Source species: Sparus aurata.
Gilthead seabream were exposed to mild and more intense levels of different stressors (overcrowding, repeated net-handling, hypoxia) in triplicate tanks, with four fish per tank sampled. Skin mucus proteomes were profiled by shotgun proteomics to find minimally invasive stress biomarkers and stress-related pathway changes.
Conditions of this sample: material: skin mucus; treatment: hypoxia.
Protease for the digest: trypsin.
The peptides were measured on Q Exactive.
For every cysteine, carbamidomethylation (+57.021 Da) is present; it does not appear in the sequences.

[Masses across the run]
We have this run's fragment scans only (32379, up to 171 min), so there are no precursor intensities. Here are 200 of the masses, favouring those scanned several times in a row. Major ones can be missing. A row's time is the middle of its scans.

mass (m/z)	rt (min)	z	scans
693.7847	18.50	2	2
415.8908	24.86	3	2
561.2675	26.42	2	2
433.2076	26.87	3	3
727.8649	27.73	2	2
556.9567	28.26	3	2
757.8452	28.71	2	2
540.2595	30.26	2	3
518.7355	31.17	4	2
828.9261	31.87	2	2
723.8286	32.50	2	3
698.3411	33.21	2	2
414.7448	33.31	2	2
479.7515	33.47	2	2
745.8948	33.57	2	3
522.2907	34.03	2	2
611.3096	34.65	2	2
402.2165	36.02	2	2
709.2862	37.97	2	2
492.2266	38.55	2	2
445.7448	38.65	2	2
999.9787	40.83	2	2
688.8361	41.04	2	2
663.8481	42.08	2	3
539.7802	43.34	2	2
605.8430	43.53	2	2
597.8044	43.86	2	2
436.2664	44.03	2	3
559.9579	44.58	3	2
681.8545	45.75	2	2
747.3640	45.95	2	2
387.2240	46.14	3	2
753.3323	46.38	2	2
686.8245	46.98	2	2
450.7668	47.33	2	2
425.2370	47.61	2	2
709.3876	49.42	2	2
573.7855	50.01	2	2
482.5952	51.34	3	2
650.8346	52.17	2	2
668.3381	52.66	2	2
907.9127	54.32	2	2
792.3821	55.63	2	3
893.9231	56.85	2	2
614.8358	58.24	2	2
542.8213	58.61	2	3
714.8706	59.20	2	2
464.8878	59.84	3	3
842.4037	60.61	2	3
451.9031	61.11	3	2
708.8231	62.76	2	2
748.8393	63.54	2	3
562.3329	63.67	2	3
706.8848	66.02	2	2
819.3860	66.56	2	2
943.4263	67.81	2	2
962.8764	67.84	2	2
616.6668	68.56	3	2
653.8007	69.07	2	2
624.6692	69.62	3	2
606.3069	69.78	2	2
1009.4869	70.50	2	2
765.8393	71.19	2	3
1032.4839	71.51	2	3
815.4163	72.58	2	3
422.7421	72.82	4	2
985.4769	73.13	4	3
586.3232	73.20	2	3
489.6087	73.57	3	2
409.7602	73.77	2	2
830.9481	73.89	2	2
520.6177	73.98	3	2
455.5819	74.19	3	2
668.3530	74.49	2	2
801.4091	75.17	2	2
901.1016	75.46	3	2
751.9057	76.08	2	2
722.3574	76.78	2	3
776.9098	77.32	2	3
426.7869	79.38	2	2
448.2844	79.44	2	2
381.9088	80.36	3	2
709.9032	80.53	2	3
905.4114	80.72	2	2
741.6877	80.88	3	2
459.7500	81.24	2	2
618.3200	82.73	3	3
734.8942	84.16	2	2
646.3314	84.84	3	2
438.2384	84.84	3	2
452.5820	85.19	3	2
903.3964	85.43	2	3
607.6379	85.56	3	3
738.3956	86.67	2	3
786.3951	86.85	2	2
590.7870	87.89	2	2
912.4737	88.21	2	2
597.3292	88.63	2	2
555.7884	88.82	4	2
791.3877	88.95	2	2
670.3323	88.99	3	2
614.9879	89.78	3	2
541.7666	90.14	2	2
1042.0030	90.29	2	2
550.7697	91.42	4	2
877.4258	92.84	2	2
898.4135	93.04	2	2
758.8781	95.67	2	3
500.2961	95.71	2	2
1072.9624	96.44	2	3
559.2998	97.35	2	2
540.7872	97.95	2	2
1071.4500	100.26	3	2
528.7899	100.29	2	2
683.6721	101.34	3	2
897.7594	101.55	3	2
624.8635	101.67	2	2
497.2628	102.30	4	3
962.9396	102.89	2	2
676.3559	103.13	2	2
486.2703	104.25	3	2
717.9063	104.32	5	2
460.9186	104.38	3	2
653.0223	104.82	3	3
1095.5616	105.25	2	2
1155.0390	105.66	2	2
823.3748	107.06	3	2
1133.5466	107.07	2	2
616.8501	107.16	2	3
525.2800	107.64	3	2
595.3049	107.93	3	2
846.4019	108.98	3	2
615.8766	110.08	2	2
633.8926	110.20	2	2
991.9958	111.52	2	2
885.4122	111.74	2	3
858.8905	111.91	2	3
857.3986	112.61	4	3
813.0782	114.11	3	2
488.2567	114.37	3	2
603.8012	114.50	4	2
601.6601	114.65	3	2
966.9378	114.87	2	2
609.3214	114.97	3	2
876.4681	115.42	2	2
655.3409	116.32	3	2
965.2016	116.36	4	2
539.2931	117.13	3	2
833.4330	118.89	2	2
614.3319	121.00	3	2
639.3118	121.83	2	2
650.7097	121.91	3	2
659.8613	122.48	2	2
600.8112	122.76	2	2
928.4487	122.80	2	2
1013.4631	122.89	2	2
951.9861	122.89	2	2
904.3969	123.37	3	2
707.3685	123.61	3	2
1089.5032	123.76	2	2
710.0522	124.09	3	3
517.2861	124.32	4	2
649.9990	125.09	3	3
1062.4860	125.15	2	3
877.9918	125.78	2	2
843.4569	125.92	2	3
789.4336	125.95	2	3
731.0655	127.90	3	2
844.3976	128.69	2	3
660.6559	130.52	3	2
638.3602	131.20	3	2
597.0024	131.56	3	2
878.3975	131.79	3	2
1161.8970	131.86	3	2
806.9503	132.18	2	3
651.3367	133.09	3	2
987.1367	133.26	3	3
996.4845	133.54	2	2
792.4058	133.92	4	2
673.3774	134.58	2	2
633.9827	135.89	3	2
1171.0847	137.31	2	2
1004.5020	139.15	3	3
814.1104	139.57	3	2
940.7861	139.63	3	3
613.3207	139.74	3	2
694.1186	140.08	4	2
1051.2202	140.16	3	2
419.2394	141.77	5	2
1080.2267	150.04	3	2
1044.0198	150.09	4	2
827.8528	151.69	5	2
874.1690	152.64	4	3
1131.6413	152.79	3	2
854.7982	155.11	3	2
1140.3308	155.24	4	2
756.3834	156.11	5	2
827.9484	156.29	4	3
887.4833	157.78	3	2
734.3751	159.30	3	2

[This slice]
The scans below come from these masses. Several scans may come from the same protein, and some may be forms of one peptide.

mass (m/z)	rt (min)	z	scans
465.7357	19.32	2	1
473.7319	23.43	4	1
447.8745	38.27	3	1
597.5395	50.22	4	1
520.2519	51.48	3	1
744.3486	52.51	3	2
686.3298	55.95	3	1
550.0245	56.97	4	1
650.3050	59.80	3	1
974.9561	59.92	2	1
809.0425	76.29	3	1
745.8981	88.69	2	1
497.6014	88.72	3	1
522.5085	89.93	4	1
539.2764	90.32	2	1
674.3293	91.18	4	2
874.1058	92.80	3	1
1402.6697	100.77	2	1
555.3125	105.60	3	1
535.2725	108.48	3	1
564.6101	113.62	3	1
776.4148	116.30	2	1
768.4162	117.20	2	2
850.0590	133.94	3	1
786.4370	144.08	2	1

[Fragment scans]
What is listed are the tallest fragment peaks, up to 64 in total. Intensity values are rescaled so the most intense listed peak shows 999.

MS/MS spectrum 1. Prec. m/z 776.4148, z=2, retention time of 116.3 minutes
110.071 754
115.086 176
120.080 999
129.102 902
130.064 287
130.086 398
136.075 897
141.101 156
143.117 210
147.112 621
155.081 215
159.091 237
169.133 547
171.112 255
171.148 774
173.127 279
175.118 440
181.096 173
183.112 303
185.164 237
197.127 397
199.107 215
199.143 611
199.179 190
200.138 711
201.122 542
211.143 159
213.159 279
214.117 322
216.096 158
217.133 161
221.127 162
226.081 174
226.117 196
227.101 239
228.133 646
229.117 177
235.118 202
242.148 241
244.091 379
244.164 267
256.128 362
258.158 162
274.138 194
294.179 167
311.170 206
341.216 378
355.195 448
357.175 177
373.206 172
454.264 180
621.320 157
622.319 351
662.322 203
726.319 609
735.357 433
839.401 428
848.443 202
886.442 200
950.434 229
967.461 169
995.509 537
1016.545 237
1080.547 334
Sequences that fit:
- VVSSVLQLGNM(+15.99)NFK (high, 99%)
From: Myosin-9 (MYH9, A0A671YF98)
Fragment assignments: 120.080 (immonium F); 129.102 (y(1)-H2O); 130.086 (y(1)-NH3); 147.112 (y(1)); 171.148 (a(2)); 199.143 (b(2)); 256.128 (internal VSS-H2O); 274.138 (internal VSS); 294.179 (y(2)); 341.216 (internal VLQ); 355.195 (b(4)-H2O); 373.206 (b(4)); 454.264 (b(5)-H2O); 662.322 (y(6)-CH4SO); 726.319 (y(6)); 839.401 (y(7)); 950.434 (y(8)-NH3); 967.461 (y(8)); 1016.545 (y(9)-CH4SO); 1080.547 (y(9))

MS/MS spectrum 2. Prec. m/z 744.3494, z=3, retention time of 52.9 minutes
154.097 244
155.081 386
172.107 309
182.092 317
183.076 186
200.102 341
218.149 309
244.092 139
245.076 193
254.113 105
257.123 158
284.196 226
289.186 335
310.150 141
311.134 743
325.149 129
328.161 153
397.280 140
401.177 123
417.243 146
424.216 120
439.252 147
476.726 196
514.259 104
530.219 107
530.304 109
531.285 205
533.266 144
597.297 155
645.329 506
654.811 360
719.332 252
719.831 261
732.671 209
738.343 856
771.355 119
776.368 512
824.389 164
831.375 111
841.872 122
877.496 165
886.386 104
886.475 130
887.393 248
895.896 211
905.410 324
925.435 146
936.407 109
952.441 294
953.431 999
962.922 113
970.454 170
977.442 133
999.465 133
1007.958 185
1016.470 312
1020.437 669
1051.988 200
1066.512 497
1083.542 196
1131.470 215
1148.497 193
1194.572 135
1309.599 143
Sequences that fit:
- QAQLERDELQDEMNNQAAK (high, 99%)
From: Myosin-9 (MYH9, A0A671YF98)
Fragment assignments: 172.107 (a(2)); 182.092 (b(2)-H2O); 183.076 (b(2)-NH3); 200.102 (b(2)); 218.149 (y(2)); 244.092 (internal QD); 245.076 (internal DE); 289.186 (y(3)); 310.150 (b(3)-H2O); 311.134 (b(3)-NH3); 328.161 (b(3)); 401.177 (internal ERD); 417.243 (y(4)); 424.216 (b(4)-NH3); 476.726 (b(8)-H2O++); 514.259 (y(5)-NH3); 530.219 (internal ERDE); 531.285 (y(5)); 533.266 (b(9)-H2O++); 597.297 (b(10)-H2O++); 645.329 (y(6)); 654.811 (b(11)-H2O++); 719.332 (b(12)-H2O++); 719.831 (b(12)-H2O++ isotope); 738.343 (prec-H2O+++); 776.368 (y(7)); 824.389 (b(7)-NH3); 831.375 (y(14)++); 841.872 (b(14)-H2O++); 887.393 (y(8)-H2O); 895.896 (y(15)++); 905.410 (y(8)); 952.441 (y(16)++); 953.431 (b(8)-NH3); 962.922 (b(16)-H2O++); 970.454 (b(8)); 1007.958 (y(17)-NH3++); 1016.470 (y(17)++); 1020.437 (y(9)); 1051.988 (y(18)++); 1066.512 (b(9)-NH3); 1083.542 (b(9)); 1131.470 (y(10)-NH3); 1148.497 (y(10)); 1194.572 (b(10)-NH3); 1309.599 (b(11)-NH3)

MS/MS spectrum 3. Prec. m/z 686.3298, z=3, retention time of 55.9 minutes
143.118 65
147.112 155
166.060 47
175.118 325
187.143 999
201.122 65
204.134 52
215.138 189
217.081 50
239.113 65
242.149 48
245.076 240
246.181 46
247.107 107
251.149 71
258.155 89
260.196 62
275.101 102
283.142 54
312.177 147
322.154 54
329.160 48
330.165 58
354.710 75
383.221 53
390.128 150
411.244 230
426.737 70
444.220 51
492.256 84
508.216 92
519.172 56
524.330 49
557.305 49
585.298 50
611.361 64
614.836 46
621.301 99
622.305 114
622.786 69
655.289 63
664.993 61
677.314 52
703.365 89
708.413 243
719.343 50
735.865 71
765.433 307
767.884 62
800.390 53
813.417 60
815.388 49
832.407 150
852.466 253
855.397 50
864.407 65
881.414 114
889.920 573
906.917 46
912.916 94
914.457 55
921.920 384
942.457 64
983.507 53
Sequences that fit:
- TLDEEARVHEQQLGEM(+15.99)R (high, 99%)
From: Myosin-9 (MYH9, A0A671YF98)
Fragment assignments: 175.118 (y(1)); 187.143 (a(2)); 215.138 (b(2)); 258.155 (y(2)-CH4SO); 322.154 (y(2)); 330.165 (b(3)); 444.220 (y(4)-CH4SO); 508.216 (y(4)); 557.305 (y(5)-CH4SO); 621.301 (y(5)); 664.993 (prec-CH4SO+++); 813.417 (y(7)-CH4SO); 815.388 (b(7)); 832.407 (y(14)-CH4SO++); 855.397 (y(14)-H2O++); 864.407 (y(14)++); 889.920 (y(15)-CH4SO++); 912.916 (y(15)-H2O++); 914.457 (b(8)); 921.920 (y(15)++); 942.457 (y(8)-CH4SO)

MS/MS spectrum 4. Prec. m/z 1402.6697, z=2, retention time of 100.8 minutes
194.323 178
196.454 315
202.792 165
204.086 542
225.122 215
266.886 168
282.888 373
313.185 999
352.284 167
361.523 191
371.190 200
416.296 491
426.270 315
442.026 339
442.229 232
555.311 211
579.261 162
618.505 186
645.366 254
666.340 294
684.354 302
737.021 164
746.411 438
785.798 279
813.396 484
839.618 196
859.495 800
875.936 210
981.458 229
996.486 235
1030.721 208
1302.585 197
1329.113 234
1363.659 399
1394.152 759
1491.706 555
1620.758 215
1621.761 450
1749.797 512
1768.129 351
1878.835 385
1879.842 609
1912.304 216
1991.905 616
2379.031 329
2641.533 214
Sequences that fit:
- IAQLEEELEEEQCNTELTNDRLK (high, 99%)
From: Myosin-9 (MYH9, A0A671YF98)
Fragment assignments: 313.185 (b(3)); 371.190 (internal QLE); 416.296 (y(3)); 426.270 (b(4)); 442.229 (internal AQLE); 555.311 (b(5)); 645.366 (y(5)); 666.340 (b(6)-H2O); 684.354 (b(6)); 746.411 (y(6)); 813.396 (b(7)); 859.495 (y(7)); 1363.659 (y(11)); 1394.152 (prec-NH3++); 1491.706 (y(12)); 1620.758 (y(13)); 1749.797 (y(14)); 1878.835 (y(15)); 1879.842 (y(15) isotope); 1991.905 (y(16)); 2379.031 (y(19))

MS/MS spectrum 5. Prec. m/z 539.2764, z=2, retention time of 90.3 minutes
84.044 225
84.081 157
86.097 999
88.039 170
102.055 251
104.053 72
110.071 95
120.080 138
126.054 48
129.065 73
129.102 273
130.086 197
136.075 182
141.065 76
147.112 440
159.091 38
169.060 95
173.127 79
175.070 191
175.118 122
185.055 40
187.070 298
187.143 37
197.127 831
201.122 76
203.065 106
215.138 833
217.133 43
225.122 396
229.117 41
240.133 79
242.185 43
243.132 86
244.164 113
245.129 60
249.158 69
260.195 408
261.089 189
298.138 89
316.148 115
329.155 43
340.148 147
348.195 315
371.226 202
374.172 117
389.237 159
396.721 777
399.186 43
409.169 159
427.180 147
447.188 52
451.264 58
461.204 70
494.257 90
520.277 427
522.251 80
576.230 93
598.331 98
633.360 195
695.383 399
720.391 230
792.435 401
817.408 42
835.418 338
Sequences that fit:
- ELDSLMEIK (high, 99%)
From: Myosin-9 (MYH9, A0A671YF98)
Fragment assignments: 84.044 (immonium E-H2O); 84.081 (immonium K-NH3); 86.097 (immonium L/I); 88.039 (immonium D); 102.055 (a(1)); 104.053 (immonium M); 129.102 (y(1)-H2O); 130.086 (y(1)-NH3); 147.112 (y(1)); 173.127 (internal SL-CO); 175.070 (internal DS-CO); 185.055 (internal DS-H2O); 201.122 (internal SL); 203.065 (internal DS); 215.138 (a(2)); 225.122 (b(2)-H2O); 229.117 (internal LD); 242.185 (y(2)-H2O); 243.132 (b(2)); 245.129 (internal LM); 260.195 (y(2)); 261.089 (internal ME); 298.138 (internal LDS-H2O); 316.148 (internal LDS); 340.148 (b(3)-H2O); 371.226 (y(3)-H2O); 374.172 (internal LME); 389.237 (y(3)); 427.180 (b(4)-H2O); 447.188 (internal DSLM); 461.204 (internal SLME); 520.277 (y(4)); 633.360 (y(5)); 720.391 (y(6)); 817.408 (y(7)-H2O); 835.418 (y(7))

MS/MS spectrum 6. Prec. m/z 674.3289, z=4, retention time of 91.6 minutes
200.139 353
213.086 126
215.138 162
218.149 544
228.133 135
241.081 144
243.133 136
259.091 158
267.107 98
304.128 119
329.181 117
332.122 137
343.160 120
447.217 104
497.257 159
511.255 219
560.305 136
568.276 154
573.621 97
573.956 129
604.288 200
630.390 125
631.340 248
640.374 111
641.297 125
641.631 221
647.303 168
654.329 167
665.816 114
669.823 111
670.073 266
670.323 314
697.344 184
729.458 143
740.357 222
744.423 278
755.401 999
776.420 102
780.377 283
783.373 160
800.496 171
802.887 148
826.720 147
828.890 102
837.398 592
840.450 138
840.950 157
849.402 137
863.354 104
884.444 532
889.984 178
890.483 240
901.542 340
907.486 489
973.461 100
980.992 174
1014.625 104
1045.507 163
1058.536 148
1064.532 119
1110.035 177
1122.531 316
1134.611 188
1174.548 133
Sequences that fit:
- LRQLEDEHNGLREQLEEEEEAK (high, 99%)
From: Myosin-9 (MYH9, A0A671YF98)
Fragment assignments: 200.139 (y(2)-H2O); 215.138 (internal LE-CO); 218.149 (y(2)); 241.081 (internal EE-H2O); 243.133 (internal LE); 259.091 (internal EE); 267.107 (internal EH); 329.181 (y(3)-H2O); 511.255 (b(8)++); 568.276 (b(9)++); 573.621 (b(14)+++); 573.956 (b(14)+++ isotope); 604.288 (y(15)+++); 640.374 (b(5)); 647.303 (y(16)+++); 654.329 (b(16)+++); 669.823 (prec-H2O++++); 670.073 (prec-NH3++++); 670.323 (prec-NH3++++ isotope); 697.344 (b(17)+++); 740.357 (b(18)+++); 755.401 (b(6)); 780.377 (y(13)++); 783.373 (b(19)+++); 828.890 (y(14)-NH3++); 837.398 (y(14)++); 863.354 (y(7)); 884.444 (b(7)); 980.992 (b(16)++); 1045.507 (b(17)++); 1110.035 (b(18)++); 1174.548 (b(19)++)

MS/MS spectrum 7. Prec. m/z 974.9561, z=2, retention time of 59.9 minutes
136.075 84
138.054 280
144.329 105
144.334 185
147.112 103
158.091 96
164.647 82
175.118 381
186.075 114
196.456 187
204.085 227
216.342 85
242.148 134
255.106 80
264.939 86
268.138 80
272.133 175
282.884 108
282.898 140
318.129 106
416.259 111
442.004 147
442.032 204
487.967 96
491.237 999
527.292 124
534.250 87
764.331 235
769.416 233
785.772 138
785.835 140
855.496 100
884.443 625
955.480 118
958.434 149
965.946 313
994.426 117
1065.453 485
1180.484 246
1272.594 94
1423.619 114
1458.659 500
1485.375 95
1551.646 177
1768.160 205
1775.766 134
Sequences that fit:
- LQRELEDATESADAMNR (high, 99%)
From: Myosin-9 (MYH9, A0A671YF98)
Fragment assignments: 158.091 (y(1)-NH3); 175.118 (y(1)); 242.148 (b(2)); 272.133 (y(2)-NH3); 318.129 (internal TES); 491.237 (y(4)); 527.292 (b(4)); 764.331 (y(7)); 769.416 (b(6)); 884.443 (b(7)); 955.480 (b(8)); 965.946 (prec-H2O++); 994.426 (y(9)); 1065.453 (y(10)); 1180.484 (y(11)); 1272.594 (b(11)); 1458.659 (b(13)); 1551.646 (y(14))

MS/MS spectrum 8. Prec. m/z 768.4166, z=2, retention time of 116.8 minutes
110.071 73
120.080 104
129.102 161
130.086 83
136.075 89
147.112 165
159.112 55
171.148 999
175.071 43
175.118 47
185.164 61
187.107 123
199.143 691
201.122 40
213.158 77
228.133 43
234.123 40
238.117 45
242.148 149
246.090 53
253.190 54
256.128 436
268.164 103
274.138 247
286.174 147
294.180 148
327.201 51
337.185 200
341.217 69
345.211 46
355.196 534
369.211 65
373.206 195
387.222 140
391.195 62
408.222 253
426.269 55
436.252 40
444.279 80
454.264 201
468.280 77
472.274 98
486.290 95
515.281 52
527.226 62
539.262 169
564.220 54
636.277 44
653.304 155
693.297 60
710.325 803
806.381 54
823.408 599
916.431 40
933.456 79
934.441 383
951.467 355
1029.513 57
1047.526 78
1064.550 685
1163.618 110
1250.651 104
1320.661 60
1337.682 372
Against scan 1, the neutral mass is about 16.00 Da lighter. Recurring here: scan 1's b(2), b(4), y(1) and y(2). Shifted by that mass: that scan's y(6) to 710.325, y(7) to 823.408, y(8) to 951.467, y(9) to 1064.550.
Sequences that fit:
- VVSSVLQLGNMNFK (high, 99%)
From: Myosin-9 (MYH9, A0A671YF98)
Fragment assignments: 120.080 (immonium F); 129.102 (y(1)-H2O); 130.086 (y(1)-NH3); 147.112 (y(1)); 159.112 (internal VS-CO); 171.148 (a(2)); 175.071 (internal SS); 185.164 (internal VL-CO); 187.107 (internal VS); 199.143 (b(2)); 213.158 (internal VL); 242.148 (internal LQ); 246.090 (internal NM); 256.128 (internal VSS-H2O); 268.164 (b(3)-H2O); 274.138 (internal VSS); 286.174 (b(3)); 294.180 (y(2)); 341.217 (internal VLQ); 345.211 (a(4)); 355.196 (b(4)-H2O); 373.206 (b(4)); 387.222 (internal SSVL); 391.195 (y(3)-NH3); 408.222 (y(3)); 444.279 (a(5)); 454.264 (b(5)-H2O); 472.274 (b(5)); 539.262 (y(4)); 636.277 (y(5)-NH3); 653.304 (y(5)); 693.297 (y(6)-NH3); 710.325 (y(6)); 806.381 (y(7)-NH3); 823.408 (y(7)); 934.441 (y(8)-NH3); 951.467 (y(8)); 1047.526 (y(9)-NH3); 1064.550 (y(9)); 1163.618 (y(10)); 1250.651 (y(11)); 1320.661 (y(12)-NH3); 1337.682 (y(12))

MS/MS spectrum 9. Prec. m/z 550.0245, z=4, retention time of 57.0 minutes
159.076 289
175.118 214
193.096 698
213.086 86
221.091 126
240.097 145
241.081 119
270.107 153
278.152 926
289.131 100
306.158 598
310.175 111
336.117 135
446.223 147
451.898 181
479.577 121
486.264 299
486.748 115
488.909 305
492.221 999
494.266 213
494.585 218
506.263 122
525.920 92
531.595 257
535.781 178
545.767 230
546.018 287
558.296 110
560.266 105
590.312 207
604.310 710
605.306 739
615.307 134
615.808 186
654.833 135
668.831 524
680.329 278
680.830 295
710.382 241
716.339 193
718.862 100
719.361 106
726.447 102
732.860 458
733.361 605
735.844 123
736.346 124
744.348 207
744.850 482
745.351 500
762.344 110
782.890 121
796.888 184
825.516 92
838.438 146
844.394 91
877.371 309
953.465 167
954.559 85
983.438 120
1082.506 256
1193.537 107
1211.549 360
Sequences that fit:
- RTLDEEARVHEQQLGEMR (high, 99%)
From: Myosin-9 (MYH9, A0A671YF98)
Fragment assignments: 175.118 (y(1)); 289.131 (y(2)-NH3); 306.158 (y(2)); 446.223 (b(11)+++); 486.264 (b(4)); 488.909 (b(12)+++); 492.221 (y(4)); 531.595 (b(13)+++); 535.781 (b(9)++); 545.767 (prec-NH3++++); 546.018 (prec-NH3++++ isotope); 604.310 (b(10)++); 605.306 (y(5)); 615.307 (b(5)); 668.831 (b(11)++); 716.339 (y(6)-NH3); 732.860 (b(12)++); 733.361 (y(6)); 744.348 (b(6)); 782.890 (y(13)-H2O++); 796.888 (b(13)++); 844.394 (y(7)-NH3)

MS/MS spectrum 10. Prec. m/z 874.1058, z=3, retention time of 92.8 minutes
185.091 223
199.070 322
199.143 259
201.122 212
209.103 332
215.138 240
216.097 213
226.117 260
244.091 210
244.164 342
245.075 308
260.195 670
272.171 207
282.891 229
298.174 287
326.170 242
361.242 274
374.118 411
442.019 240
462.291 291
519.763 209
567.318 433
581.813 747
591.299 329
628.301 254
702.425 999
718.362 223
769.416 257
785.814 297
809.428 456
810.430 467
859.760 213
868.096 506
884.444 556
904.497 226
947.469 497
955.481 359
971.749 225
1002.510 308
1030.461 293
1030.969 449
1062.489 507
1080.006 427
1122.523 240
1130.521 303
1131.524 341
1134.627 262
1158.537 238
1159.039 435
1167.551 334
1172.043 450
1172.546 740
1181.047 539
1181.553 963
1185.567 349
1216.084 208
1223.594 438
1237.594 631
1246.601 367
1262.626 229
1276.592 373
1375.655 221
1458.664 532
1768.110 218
Against scan 7, this peptide measures about 671.40 Da heavier. Shared peaks include that scan's b(6), b(7), b(8) and b(13).
Sequences that fit:
- LQRELEDATESADAMNREVTTLK (fairly high, 90%)
From: Myosin-9 (MYH9, A0A671YF98)
Fragment assignments: 201.122 (internal VT); 215.138 (internal TL); 245.075 (internal ED); 260.195 (y(2)); 361.242 (y(3)); 462.291 (y(4)); 519.763 (b(9)-H2O++); 581.813 (y(10)++); 718.362 (y(13)++); 769.416 (b(6)); 868.096 (prec-H2O+++); 884.444 (b(7)); 955.481 (b(8)); 1030.461 (b(18)++); 1030.969 (b(18)++ isotope); 1080.006 (b(19)++); 1130.521 (b(20)++); 1167.551 (b(10)-H2O); 1172.043 (b(21)-H2O++); 1172.546 (b(21)-H2O++ isotope); 1181.047 (b(21)++); 1181.553 (y(21)-NH3++); 1185.567 (b(10)); 1237.594 (b(22)++); 1458.664 (b(13))

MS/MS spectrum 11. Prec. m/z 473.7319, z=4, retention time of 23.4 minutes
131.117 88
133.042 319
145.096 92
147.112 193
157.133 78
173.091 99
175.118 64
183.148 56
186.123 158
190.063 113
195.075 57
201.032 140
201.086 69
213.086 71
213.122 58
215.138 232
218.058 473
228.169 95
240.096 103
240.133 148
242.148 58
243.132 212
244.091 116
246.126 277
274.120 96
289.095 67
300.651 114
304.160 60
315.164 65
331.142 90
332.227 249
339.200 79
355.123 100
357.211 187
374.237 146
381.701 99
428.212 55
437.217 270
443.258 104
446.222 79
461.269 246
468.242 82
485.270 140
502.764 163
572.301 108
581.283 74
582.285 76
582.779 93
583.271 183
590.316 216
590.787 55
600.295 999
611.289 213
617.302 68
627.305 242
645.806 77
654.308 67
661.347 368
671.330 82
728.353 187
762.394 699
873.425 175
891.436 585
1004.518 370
Sequences that fit:
- KVEQDAGCLETAEEGKK (high, 99%)
From: Myosin-9 (MYH9, A0A671YF98)
Fragment assignments: 133.042 (immonium C(cam)); 145.096 (internal TA-CO); 147.112 (y(1)); 173.091 (internal TA); 186.123 (internal GK); 190.063 (internal GC-CO); 201.086 (internal AE); 215.138 (internal LE-CO); 218.058 (internal GC); 228.169 (b(2)); 243.132 (internal LE); 244.091 (internal QD); 246.126 (internal CL-CO); 274.120 (internal CL); 289.095 (internal AGC); 300.651 (b(5)++); 315.164 (internal EGK); 331.142 (internal GCL); 332.227 (y(3)); 339.200 (b(3)-H2O); 357.211 (b(3)); 381.701 (y(7)++); 437.217 (y(8)-H2O++); 443.258 (y(4)-H2O); 446.222 (y(8)++); 461.269 (y(4)); 468.242 (b(4)-NH3); 485.270 (b(4)); 502.764 (y(9)++); 572.301 (y(5)-H2O); 582.285 (b(5)-H2O); 582.779 (y(10)++); 583.271 (b(5)-NH3); 590.316 (y(5)); 600.295 (b(5)); 611.289 (y(11)++); 654.308 (b(6)-NH3); 661.347 (y(6)); 671.330 (b(6)); 728.353 (b(7)); 762.394 (y(7)); 873.425 (y(8)-H2O); 891.436 (y(8)); 1004.518 (y(9))

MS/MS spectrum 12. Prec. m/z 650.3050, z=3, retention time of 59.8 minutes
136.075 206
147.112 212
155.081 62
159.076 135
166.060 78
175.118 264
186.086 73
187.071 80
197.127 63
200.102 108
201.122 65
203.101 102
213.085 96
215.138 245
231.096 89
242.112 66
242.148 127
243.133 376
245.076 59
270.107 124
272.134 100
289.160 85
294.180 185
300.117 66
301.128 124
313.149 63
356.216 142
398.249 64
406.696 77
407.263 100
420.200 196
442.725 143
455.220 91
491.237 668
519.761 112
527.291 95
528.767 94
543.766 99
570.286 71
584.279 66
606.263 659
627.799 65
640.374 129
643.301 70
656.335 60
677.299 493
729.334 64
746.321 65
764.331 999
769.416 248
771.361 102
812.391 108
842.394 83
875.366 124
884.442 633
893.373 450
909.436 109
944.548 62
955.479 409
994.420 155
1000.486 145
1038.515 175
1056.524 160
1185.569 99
Same neutral mass as scan 7, in a different charge state and at about the same time. Recurring here: scan 7's b(4), b(6), b(7), b(8), y(1), y(4), y(7) and y(9).
Sequences that fit:
- LQRELEDATESADAMNR (high, 99%)
From: Myosin-9 (MYH9, A0A671YF98)
Fragment assignments: 159.076 (internal SA); 175.118 (y(1)); 187.071 (internal DA); 203.101 (internal TE-CO); 213.085 (internal TE-H2O); 215.138 (internal EL-CO); 231.096 (internal TE); 242.148 (b(2)); 243.133 (internal EL); 245.076 (internal ED); 272.134 (y(2)-NH3); 289.160 (y(2)); 398.249 (b(3)); 420.200 (y(3)); 442.725 (b(7)++); 491.237 (y(4)); 519.761 (b(9)-H2O++); 527.291 (b(4)); 528.767 (b(9)++); 584.279 (b(10)-H2O++); 606.263 (y(5)); 627.799 (b(11)-H2O++); 640.374 (b(5)); 677.299 (y(6)); 746.321 (y(7)-H2O); 764.331 (y(7)); 769.416 (b(6)); 875.366 (y(8)-H2O); 884.442 (b(7)); 893.373 (y(8)); 955.479 (b(8)); 994.420 (y(9)); 1038.515 (b(9)-H2O); 1056.524 (b(9)); 1185.569 (b(10))

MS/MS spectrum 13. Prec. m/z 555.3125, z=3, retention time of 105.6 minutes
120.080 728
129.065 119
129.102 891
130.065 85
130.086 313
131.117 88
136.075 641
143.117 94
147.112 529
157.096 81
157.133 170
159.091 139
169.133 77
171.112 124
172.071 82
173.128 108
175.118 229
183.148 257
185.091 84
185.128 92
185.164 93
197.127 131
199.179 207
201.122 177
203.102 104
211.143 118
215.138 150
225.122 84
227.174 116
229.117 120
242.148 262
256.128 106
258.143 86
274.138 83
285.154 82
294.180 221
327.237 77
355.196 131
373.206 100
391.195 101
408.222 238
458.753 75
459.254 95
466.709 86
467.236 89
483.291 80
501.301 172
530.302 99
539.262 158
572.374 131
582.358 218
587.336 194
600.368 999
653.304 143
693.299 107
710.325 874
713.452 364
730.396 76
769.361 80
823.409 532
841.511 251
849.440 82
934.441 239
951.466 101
Against scan 8, the neutral mass is about 128.10 Da heavier. Recurring here: scan 8's y(1), y(2), y(3), y(4), y(5), y(6), y(7) and y(8). Moved by the same mass: that scan's b(2) to 327.237 (b(3) here), b(4) to 501.301 (b(5) here), b(5) to 600.368 (b(6) here).
Sequences that fit:
- KVVSSVLQLGNMNFK (high, 99%)
From: Myosin-9 (MYH9, A0A671YF98)
Fragment assignments: 120.080 (immonium F); 129.102 (y(1)-H2O); 130.086 (y(1)-NH3); 143.117 (internal LG-CO); 147.112 (y(1)); 171.112 (internal LG); 172.071 (internal GN); 211.143 (b(2)-NH3); 242.148 (b(5)-H2O++); 256.128 (internal VSS-H2O); 274.138 (internal VSS); 285.154 (internal LGN); 294.180 (y(2)); 327.237 (b(3)); 373.206 (internal VVSS); 391.195 (y(3)-NH3); 408.222 (y(3)); 483.291 (b(5)-H2O); 501.301 (b(5)); 539.262 (y(4)); 572.374 (a(6)); 582.358 (b(6)-H2O); 600.368 (b(6)); 653.304 (y(5)); 693.299 (y(6)-NH3); 710.325 (y(6)); 713.452 (b(7)); 823.409 (y(7)); 841.511 (b(8)); 934.441 (y(8)-NH3); 951.466 (y(8))

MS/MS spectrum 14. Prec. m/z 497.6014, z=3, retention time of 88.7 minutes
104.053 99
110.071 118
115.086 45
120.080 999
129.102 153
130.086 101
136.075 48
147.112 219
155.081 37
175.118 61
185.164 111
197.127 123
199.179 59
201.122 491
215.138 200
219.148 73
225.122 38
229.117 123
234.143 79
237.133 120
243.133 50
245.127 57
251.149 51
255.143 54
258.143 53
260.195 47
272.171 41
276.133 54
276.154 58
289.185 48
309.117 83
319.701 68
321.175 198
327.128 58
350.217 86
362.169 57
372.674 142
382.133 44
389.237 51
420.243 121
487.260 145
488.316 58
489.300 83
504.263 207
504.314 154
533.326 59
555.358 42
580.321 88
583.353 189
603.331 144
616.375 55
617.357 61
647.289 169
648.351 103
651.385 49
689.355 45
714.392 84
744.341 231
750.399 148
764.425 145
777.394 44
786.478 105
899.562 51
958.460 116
Sequences that fit:
- LLRAEMEDLVSSK (high, 99%)
From: Myosin-9 (MYH9, A0A671YF98)
Fragment assignments: 104.053 (immonium M); 129.102 (y(1)-H2O); 130.086 (y(1)-NH3); 147.112 (y(1)); 199.179 (a(2)); 219.148 (b(4)-NH3++); 234.143 (y(2)); 321.175 (y(3)); 420.243 (y(4)); 533.326 (y(5)); 555.358 (a(5)); 583.353 (b(5)); 648.351 (y(6)); 689.355 (y(12)++); 714.392 (b(6)); 777.394 (y(7)); 958.460 (b(8))

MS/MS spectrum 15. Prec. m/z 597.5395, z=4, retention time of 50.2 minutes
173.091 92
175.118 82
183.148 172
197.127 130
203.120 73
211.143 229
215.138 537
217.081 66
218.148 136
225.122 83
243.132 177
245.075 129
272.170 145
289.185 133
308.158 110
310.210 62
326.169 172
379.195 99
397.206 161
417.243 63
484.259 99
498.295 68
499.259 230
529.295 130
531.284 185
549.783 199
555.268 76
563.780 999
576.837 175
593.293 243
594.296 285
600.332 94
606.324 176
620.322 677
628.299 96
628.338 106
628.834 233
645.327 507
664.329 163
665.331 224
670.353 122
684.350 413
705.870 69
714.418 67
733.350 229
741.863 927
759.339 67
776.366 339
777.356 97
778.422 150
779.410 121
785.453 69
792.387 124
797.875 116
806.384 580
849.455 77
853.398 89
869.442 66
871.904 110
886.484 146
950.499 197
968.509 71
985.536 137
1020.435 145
Against scan 2, this peptide measures about 156.10 Da heavier. Shared peaks include scan 2's y(2), y(3), y(4), y(5), y(6), y(7) and y(9). Moved by the same mass: that scan's b(3) to 484.259 (b(4) here).
Sequences that fit:
- RQAQLERDELQDEMNNQAAK (high, 99%)
From: Myosin-9 (MYH9, A0A671YF98)
Fragment assignments: 215.138 (internal LE-CO); 217.081 (internal DE-CO); 218.148 (y(2)); 225.122 (internal LE-H2O); 243.132 (internal LE); 245.075 (internal DE); 289.185 (y(3)); 417.243 (y(4)); 484.259 (b(4)); 499.259 (b(8)++); 531.284 (y(5)); 555.268 (b(9)-NH3++); 563.780 (b(9)++); 620.322 (b(10)++); 628.299 (y(6)-NH3); 645.327 (y(6)); 684.350 (b(11)++); 733.350 (b(12)-NH3++); 741.863 (b(12)++); 759.339 (y(7)-NH3); 776.366 (y(7)); 797.875 (b(13)-NH3++); 806.384 (b(13)++); 871.904 (b(14)++); 1020.435 (y(9))

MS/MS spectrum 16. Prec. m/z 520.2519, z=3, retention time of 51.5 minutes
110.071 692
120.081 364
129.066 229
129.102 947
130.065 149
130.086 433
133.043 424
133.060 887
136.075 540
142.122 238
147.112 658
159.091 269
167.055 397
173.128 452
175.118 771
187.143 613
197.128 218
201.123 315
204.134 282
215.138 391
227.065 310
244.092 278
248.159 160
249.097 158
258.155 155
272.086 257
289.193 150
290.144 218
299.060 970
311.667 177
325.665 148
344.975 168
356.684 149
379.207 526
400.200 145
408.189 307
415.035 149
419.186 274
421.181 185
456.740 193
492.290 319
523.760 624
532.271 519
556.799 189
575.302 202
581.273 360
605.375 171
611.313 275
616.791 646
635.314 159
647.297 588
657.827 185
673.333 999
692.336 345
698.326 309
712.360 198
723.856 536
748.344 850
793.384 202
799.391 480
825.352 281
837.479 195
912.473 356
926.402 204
Sequences that fit:
- TKHEAMITDLEDR (fairly high, 90%)
From: Myosin-9 (MYH9, A0A671YF98)
Fragment assignments: 110.071 (immonium H); 175.118 (y(1)); 290.144 (y(2)); 419.186 (y(3)); 532.271 (y(4)); 635.314 (b(11)++); 647.297 (y(5)); 698.326 (b(6)); 748.344 (y(6))
Probable second peptide in the scan: IQHILCTGNLCTK (3+), giving 147.112 (y(1)); 248.159 (y(2)); 379.207 (b(3)); 408.189 (y(3)); 492.290 (b(4)); 605.375 (b(5)); 692.336 (y(6)); 793.384 (y(7))

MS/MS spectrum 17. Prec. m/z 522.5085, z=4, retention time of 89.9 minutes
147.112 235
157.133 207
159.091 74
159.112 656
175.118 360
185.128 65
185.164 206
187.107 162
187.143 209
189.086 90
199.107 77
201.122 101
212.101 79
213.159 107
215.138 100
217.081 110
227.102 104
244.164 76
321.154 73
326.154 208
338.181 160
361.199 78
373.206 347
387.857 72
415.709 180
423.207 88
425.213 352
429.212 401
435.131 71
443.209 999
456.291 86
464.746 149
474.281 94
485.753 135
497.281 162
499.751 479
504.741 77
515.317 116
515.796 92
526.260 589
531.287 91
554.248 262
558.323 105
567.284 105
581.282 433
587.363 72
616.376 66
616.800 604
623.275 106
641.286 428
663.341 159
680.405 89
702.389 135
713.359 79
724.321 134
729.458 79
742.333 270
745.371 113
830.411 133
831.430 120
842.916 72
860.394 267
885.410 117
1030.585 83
Sequences that fit:
- RHEMPPHIYAITDTSYR (high, 99%)
From: Myosin-9 (MYH9, A0A671YF98)
Fragment assignments: 157.133 (internal AI-CO); 175.118 (y(1)); 185.128 (internal AI); 187.143 (internal IT-CO); 189.086 (internal TS); 215.138 (internal IT); 217.081 (internal TD); 326.154 (b(5)++); 338.181 (y(2)); 387.857 (b(9)+++); 423.207 (b(3)); 425.213 (y(3)); 443.209 (b(7)++); 499.751 (b(8)++); 526.260 (y(4)); 554.248 (b(4)); 581.282 (b(9)++); 616.800 (b(10)++); 623.275 (y(5)-H2O); 641.286 (y(5)); 724.321 (y(6)-H2O); 742.333 (y(6)); 885.410 (b(7))

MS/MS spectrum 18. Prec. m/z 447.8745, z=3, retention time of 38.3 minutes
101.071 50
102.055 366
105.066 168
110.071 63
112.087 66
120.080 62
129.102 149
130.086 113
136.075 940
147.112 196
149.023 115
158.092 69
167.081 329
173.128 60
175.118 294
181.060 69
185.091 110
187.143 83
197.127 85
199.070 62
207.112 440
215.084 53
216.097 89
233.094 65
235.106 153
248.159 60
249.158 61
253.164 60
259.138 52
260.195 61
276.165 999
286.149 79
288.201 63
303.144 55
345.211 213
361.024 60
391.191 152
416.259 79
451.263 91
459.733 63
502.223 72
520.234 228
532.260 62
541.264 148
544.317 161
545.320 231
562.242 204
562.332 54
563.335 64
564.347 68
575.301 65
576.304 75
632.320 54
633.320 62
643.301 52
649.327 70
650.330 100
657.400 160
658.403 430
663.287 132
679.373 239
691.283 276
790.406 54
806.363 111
Sequences that fit:
- EMYRELEDTR (high, 99%)
From: Myosin-9 (MYH9, A0A671YF98)
Fragment assignments: 102.055 (a(1)); 112.087 (immonium R-NH3); 136.075 (immonium Y); 158.092 (y(1)-NH3); 175.118 (y(1)); 233.094 (a(2)); 259.138 (y(2)-NH3); 276.165 (y(2)); 286.149 (internal RE); 391.191 (y(3)); 459.733 (y(7)++); 502.223 (y(4)-H2O); 520.234 (y(4)); 532.260 (y(8)-H2O++); 541.264 (y(8)++); 562.242 (b(4)-H2O); 633.320 (y(5)); 691.283 (b(5)-H2O)

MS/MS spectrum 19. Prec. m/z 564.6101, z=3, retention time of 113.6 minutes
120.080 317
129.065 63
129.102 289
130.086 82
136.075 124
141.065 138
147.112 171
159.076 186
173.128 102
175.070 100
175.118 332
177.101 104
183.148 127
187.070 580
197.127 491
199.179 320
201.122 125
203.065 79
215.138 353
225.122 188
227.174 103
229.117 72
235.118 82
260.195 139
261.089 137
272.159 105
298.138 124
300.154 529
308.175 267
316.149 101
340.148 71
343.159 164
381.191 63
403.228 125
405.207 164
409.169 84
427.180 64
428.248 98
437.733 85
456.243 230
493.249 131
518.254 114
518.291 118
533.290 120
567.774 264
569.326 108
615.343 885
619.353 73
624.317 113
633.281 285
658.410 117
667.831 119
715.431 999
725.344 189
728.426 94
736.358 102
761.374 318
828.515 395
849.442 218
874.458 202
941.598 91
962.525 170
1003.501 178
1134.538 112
Compared with scan 5, this peptide measures about 614.27 Da heavier. Moved by the same mass: that scan's y(1) to 761.374 (y(6) here), y(2) to 874.458 (y(7) here), y(3) to 1003.501 (y(8) here), y(4) to 1134.538 (y(9) here).
Sequences that fit:
- ELDSLMEIKDDLDR (high, 99%)
From: Myosin-9 (MYH9, A0A671YF98)
Fragment assignments: 175.118 (y(1)); 215.138 (a(2)); 225.122 (b(2)-H2O); 298.138 (internal LDS-H2O); 316.149 (internal LDS); 340.148 (b(3)-H2O); 381.191 (y(6)++); 403.228 (y(3)); 427.180 (b(4)-H2O); 437.733 (y(7)++); 493.249 (y(8)-H2O++); 518.254 (y(4)); 567.774 (y(9)++); 624.317 (y(10)++); 633.281 (y(5)); 667.831 (y(11)++); 725.344 (y(12)++); 761.374 (y(6)); 874.458 (y(7)); 1003.501 (y(8)); 1134.538 (y(9))
Probable second peptide in the scan: TEPHTGLLLLPITER (3+), giving 405.207 (y(3)); 518.291 (y(4)); 615.343 (y(5)); 728.426 (y(6)); 736.358 (b(7)); 849.442 (b(8)); 962.525 (b(9))

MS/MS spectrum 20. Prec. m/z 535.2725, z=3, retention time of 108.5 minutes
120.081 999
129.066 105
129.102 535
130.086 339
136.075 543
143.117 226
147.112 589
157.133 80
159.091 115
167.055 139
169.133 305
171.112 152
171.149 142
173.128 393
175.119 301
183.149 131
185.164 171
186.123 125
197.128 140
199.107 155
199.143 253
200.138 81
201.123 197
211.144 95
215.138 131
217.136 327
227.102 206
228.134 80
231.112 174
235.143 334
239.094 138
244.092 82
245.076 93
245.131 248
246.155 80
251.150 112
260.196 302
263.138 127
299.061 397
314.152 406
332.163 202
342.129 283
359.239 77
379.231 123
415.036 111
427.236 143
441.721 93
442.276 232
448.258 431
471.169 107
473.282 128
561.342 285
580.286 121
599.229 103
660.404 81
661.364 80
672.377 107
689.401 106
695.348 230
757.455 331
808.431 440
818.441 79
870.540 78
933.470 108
Sequences that fit:
- IMSIPEDEQIGMLK (high, 99%)
From: Myosin-9 (MYH9, A0A671YF98)
Fragment assignments: 129.102 (y(1)-H2O); 130.086 (y(1)-NH3); 147.112 (y(1)); 217.136 (a(2)); 245.131 (b(2)); 260.196 (y(2)); 314.152 (b(3)-H2O); 332.163 (b(3)); 342.129 (internal PED); 427.236 (b(4)-H2O); 448.258 (y(4)); 471.169 (internal PEDE); 561.342 (y(5)); 580.286 (y(10)++); 599.229 (internal PEDEQ); 672.377 (y(6)-NH3); 689.401 (y(6)); 818.441 (y(7)); 933.470 (y(8))

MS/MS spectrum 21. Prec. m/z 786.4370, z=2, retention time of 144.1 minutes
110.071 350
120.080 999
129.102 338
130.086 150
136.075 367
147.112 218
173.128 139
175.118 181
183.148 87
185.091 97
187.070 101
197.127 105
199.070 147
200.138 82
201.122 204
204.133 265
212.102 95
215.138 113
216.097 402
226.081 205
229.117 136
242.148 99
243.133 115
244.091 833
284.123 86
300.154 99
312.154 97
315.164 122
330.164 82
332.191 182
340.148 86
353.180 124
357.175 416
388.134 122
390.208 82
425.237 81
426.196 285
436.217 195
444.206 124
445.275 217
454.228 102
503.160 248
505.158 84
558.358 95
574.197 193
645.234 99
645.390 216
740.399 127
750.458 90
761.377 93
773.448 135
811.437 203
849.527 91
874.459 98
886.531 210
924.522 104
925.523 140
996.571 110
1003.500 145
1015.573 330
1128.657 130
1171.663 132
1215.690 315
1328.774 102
Sequences that fit:
- NELSIELQSLLQGK (high, 99%)
From: Myosin-9 (MYH9, A0A671YF98)
Fragment assignments: 129.102 (y(1)-H2O); 130.086 (y(1)-NH3); 147.112 (y(1)); 173.128 (internal LS-CO); 201.122 (internal LS); 204.133 (y(2)); 215.138 (internal EL-CO); 216.097 (a(2)); 226.081 (b(2)-H2O); 242.148 (internal LQ); 243.133 (internal EL); 244.091 (b(2)); 312.154 (internal ELS-H2O); 315.164 (y(3)-NH3); 330.164 (internal ELS); 332.191 (y(3)); 340.148 (b(3)-NH3); 357.175 (b(3)); 426.196 (b(4)-H2O); 444.206 (b(4)); 445.275 (y(4)); 558.358 (y(5)); 645.390 (y(6)); 773.448 (y(7)); 886.531 (y(8)); 1015.573 (y(9)); 1128.657 (y(10)); 1215.690 (y(11)); 1328.774 (y(12))

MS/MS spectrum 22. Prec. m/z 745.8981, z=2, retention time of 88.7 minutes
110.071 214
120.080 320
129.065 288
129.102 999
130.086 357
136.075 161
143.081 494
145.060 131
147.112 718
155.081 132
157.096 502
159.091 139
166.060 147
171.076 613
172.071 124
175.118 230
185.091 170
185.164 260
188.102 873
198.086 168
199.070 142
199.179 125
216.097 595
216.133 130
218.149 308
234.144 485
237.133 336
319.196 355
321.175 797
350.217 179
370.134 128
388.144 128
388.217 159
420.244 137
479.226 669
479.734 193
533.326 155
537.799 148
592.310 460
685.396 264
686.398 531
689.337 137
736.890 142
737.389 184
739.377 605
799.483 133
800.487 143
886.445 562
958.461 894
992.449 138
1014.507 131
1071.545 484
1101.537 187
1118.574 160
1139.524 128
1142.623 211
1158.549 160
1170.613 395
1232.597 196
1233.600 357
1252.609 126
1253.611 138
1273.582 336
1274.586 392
The same neutral mass as scan 14, in a different charge state and at about the same time. Recurring here: scan 14's b(8), y(1), y(2), y(3), y(4) and y(5).
Sequences that fit:
- LLRAEMEDLVSSK (fairly high, 90%)
From: Myosin-9 (MYH9, A0A671YF98)
Fragment assignments: 129.102 (y(1)-H2O); 130.086 (y(1)-NH3); 147.112 (y(1)); 199.179 (a(2)); 216.133 (y(2)-H2O); 234.144 (y(2)); 321.175 (y(3)); 420.244 (y(4)); 479.734 (b(8)++); 533.326 (y(5)); 736.890 (prec-H2O++); 737.389 (prec-H2O++ isotope); 958.461 (b(8)); 1071.545 (b(9)); 1142.623 (a(10)); 1170.613 (b(10))

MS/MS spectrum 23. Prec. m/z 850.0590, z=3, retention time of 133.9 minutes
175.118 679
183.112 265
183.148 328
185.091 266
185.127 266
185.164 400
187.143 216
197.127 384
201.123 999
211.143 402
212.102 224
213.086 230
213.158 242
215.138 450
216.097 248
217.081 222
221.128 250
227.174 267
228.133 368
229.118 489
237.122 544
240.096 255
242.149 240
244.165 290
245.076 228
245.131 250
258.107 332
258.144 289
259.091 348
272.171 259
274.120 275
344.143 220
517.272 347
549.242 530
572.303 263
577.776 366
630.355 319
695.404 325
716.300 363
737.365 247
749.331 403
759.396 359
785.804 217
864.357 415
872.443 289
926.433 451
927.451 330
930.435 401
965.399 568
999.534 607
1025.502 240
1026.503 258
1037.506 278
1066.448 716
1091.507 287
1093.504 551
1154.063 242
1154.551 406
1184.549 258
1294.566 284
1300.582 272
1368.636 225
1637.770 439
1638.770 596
Sequences that fit:
- ISQLEEELEEEQSNMEIINDR (fairly high, 90%)
From: a variant or close relative of Myosin-9 (MYH9, A0A671YF98)
Fragment assignments: 175.118 (y(1)); 183.112 (b(2)-H2O); 201.123 (b(2)); 517.272 (y(4)); 630.355 (y(5)); 759.396 (y(6)); 1091.507 (y(9))

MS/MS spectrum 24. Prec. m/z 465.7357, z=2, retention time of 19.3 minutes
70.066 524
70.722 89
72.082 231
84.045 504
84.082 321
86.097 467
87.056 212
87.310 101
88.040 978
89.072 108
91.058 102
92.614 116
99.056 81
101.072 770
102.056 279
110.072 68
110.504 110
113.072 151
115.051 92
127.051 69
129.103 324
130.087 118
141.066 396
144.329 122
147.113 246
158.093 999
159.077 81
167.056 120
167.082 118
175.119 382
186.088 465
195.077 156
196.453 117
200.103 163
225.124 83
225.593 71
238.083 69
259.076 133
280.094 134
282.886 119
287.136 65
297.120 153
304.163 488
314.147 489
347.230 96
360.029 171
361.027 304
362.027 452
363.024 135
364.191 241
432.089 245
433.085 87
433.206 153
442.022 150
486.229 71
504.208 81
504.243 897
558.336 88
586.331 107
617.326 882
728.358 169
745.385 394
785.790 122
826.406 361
Sequences that fit:
- NAQIAEER (high, 99%)
From: Myosin-9 (MYH9, A0A671YF98)
Fragment assignments: 84.045 (immonium E-H2O); 86.097 (immonium L/I); 87.056 (a(1)); 101.072 (immonium Q); 102.056 (immonium E); 158.093 (a(2)); 175.119 (y(1)); 186.088 (b(2)); 200.103 (internal AQ); 287.136 (y(2)-NH3); 297.120 (b(3)-NH3); 304.163 (y(2)); 314.147 (b(3)); 364.191 (y(6)-H2O++); 433.206 (y(3)); 486.229 (y(4)-H2O); 504.243 (y(4)); 617.326 (y(5)); 728.358 (y(6)-NH3); 745.385 (y(6))

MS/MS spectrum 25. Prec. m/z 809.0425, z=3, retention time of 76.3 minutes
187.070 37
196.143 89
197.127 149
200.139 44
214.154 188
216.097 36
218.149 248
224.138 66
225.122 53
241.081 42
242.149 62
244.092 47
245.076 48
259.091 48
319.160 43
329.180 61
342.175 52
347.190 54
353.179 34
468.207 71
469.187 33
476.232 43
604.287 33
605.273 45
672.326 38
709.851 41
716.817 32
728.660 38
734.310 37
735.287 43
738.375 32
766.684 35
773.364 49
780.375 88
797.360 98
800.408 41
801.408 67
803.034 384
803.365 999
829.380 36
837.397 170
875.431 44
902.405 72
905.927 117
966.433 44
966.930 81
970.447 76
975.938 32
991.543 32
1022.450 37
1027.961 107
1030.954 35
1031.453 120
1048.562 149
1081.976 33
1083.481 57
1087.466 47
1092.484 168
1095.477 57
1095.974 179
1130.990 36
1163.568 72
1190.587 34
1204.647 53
Compared with scan 6, the neutral mass is about 269.18 Da lighter. Recurring here: scan 6's y(2), y(13)++ and y(14)++.
Sequences that fit:
- QLEDEHNGLREQLEEEEEAK (high, 99%)
From: Myosin-9 (MYH9, A0A671YF98)
Fragment assignments: 200.139 (y(2)-H2O); 214.154 (a(2)); 218.149 (y(2)); 224.138 (b(2)-H2O); 225.122 (b(2)-NH3); 241.081 (internal EE-H2O); 242.149 (b(2)); 245.076 (internal ED); 259.091 (internal EE); 329.180 (y(3)-H2O); 347.190 (y(3)); 353.179 (b(3)-H2O); 468.207 (b(4)-H2O); 469.187 (b(4)-NH3); 476.232 (y(4)); 605.273 (y(5)); 716.817 (b(12)-NH3++); 728.660 (y(18)+++); 734.310 (y(6)); 735.287 (b(6)-NH3); 773.364 (b(13)-NH3++); 780.375 (y(13)++); 803.034 (prec-H2O+++); 803.365 (prec-NH3+++); 837.397 (y(14)++); 902.405 (b(15)-NH3++); 905.927 (y(15)++); 966.433 (b(16)-H2O++); 966.930 (b(16)-NH3++); 970.447 (y(16)++); 1027.961 (y(17)++); 1030.954 (b(17)-H2O++); 1031.453 (b(17)-NH3++); 1083.481 (y(18)-H2O++); 1087.466 (y(9)-NH3); 1092.484 (y(18)++); 1095.477 (b(18)-H2O++); 1095.974 (b(18)-NH3++); 1130.990 (b(19)-H2O++)

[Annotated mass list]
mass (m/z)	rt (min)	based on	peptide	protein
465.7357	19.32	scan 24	NAQIAEER	MYH9
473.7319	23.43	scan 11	KVEQDAGCLETAEEGKK	MYH9
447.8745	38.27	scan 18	EMYRELEDTR	MYH9
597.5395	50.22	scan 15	RQAQLERDELQDEMNNQAAK	MYH9
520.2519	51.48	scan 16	TKHEAMITDLEDR	MYH9
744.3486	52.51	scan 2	QAQLERDELQDEMNNQAAK	MYH9
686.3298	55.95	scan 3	TLDEEARVHEQQLGEM(+15.99)R	MYH9
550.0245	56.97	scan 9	RTLDEEARVHEQQLGEMR	MYH9
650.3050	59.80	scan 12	LQRELEDATESADAMNR	MYH9
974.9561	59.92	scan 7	LQRELEDATESADAMNR	MYH9
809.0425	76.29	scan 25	QLEDEHNGLREQLEEEEEAK	MYH9
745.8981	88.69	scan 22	LLRAEMEDLVSSK	MYH9
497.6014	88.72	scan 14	LLRAEMEDLVSSK	MYH9
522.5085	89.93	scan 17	RHEMPPHIYAITDTSYR	MYH9
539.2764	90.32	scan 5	ELDSLMEIK	MYH9
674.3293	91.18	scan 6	LRQLEDEHNGLREQLEEEEEAK	MYH9
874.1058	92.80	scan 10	LQRELEDATESADAMNREVTTLK	MYH9
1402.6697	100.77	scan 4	IAQLEEELEEEQCNTELTNDRLK	MYH9
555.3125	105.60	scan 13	KVVSSVLQLGNMNFK	MYH9
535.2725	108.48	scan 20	IMSIPEDEQIGMLK	MYH9
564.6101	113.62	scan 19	ELDSLMEIKDDLDR	MYH9
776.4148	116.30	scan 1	VVSSVLQLGNM(+15.99)NFK	MYH9
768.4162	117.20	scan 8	VVSSVLQLGNMNFK	MYH9
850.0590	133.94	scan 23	ISQLEEELEEEQSNMEIINDR	a variant or close relative of MYH9
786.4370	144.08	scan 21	NELSIELQSLLQGK	MYH9

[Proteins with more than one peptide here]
- Scans 1, 2, 3, 4, 5, 6, 7, 8, 9, 10, 11, 12, 13, 14, 15, 16, 17, 18, 19, 20, 21, 22, 23, 24 and 25: 22 peptides of Myosin-9 (MYH9, A0A671YF98) or of its close relatives.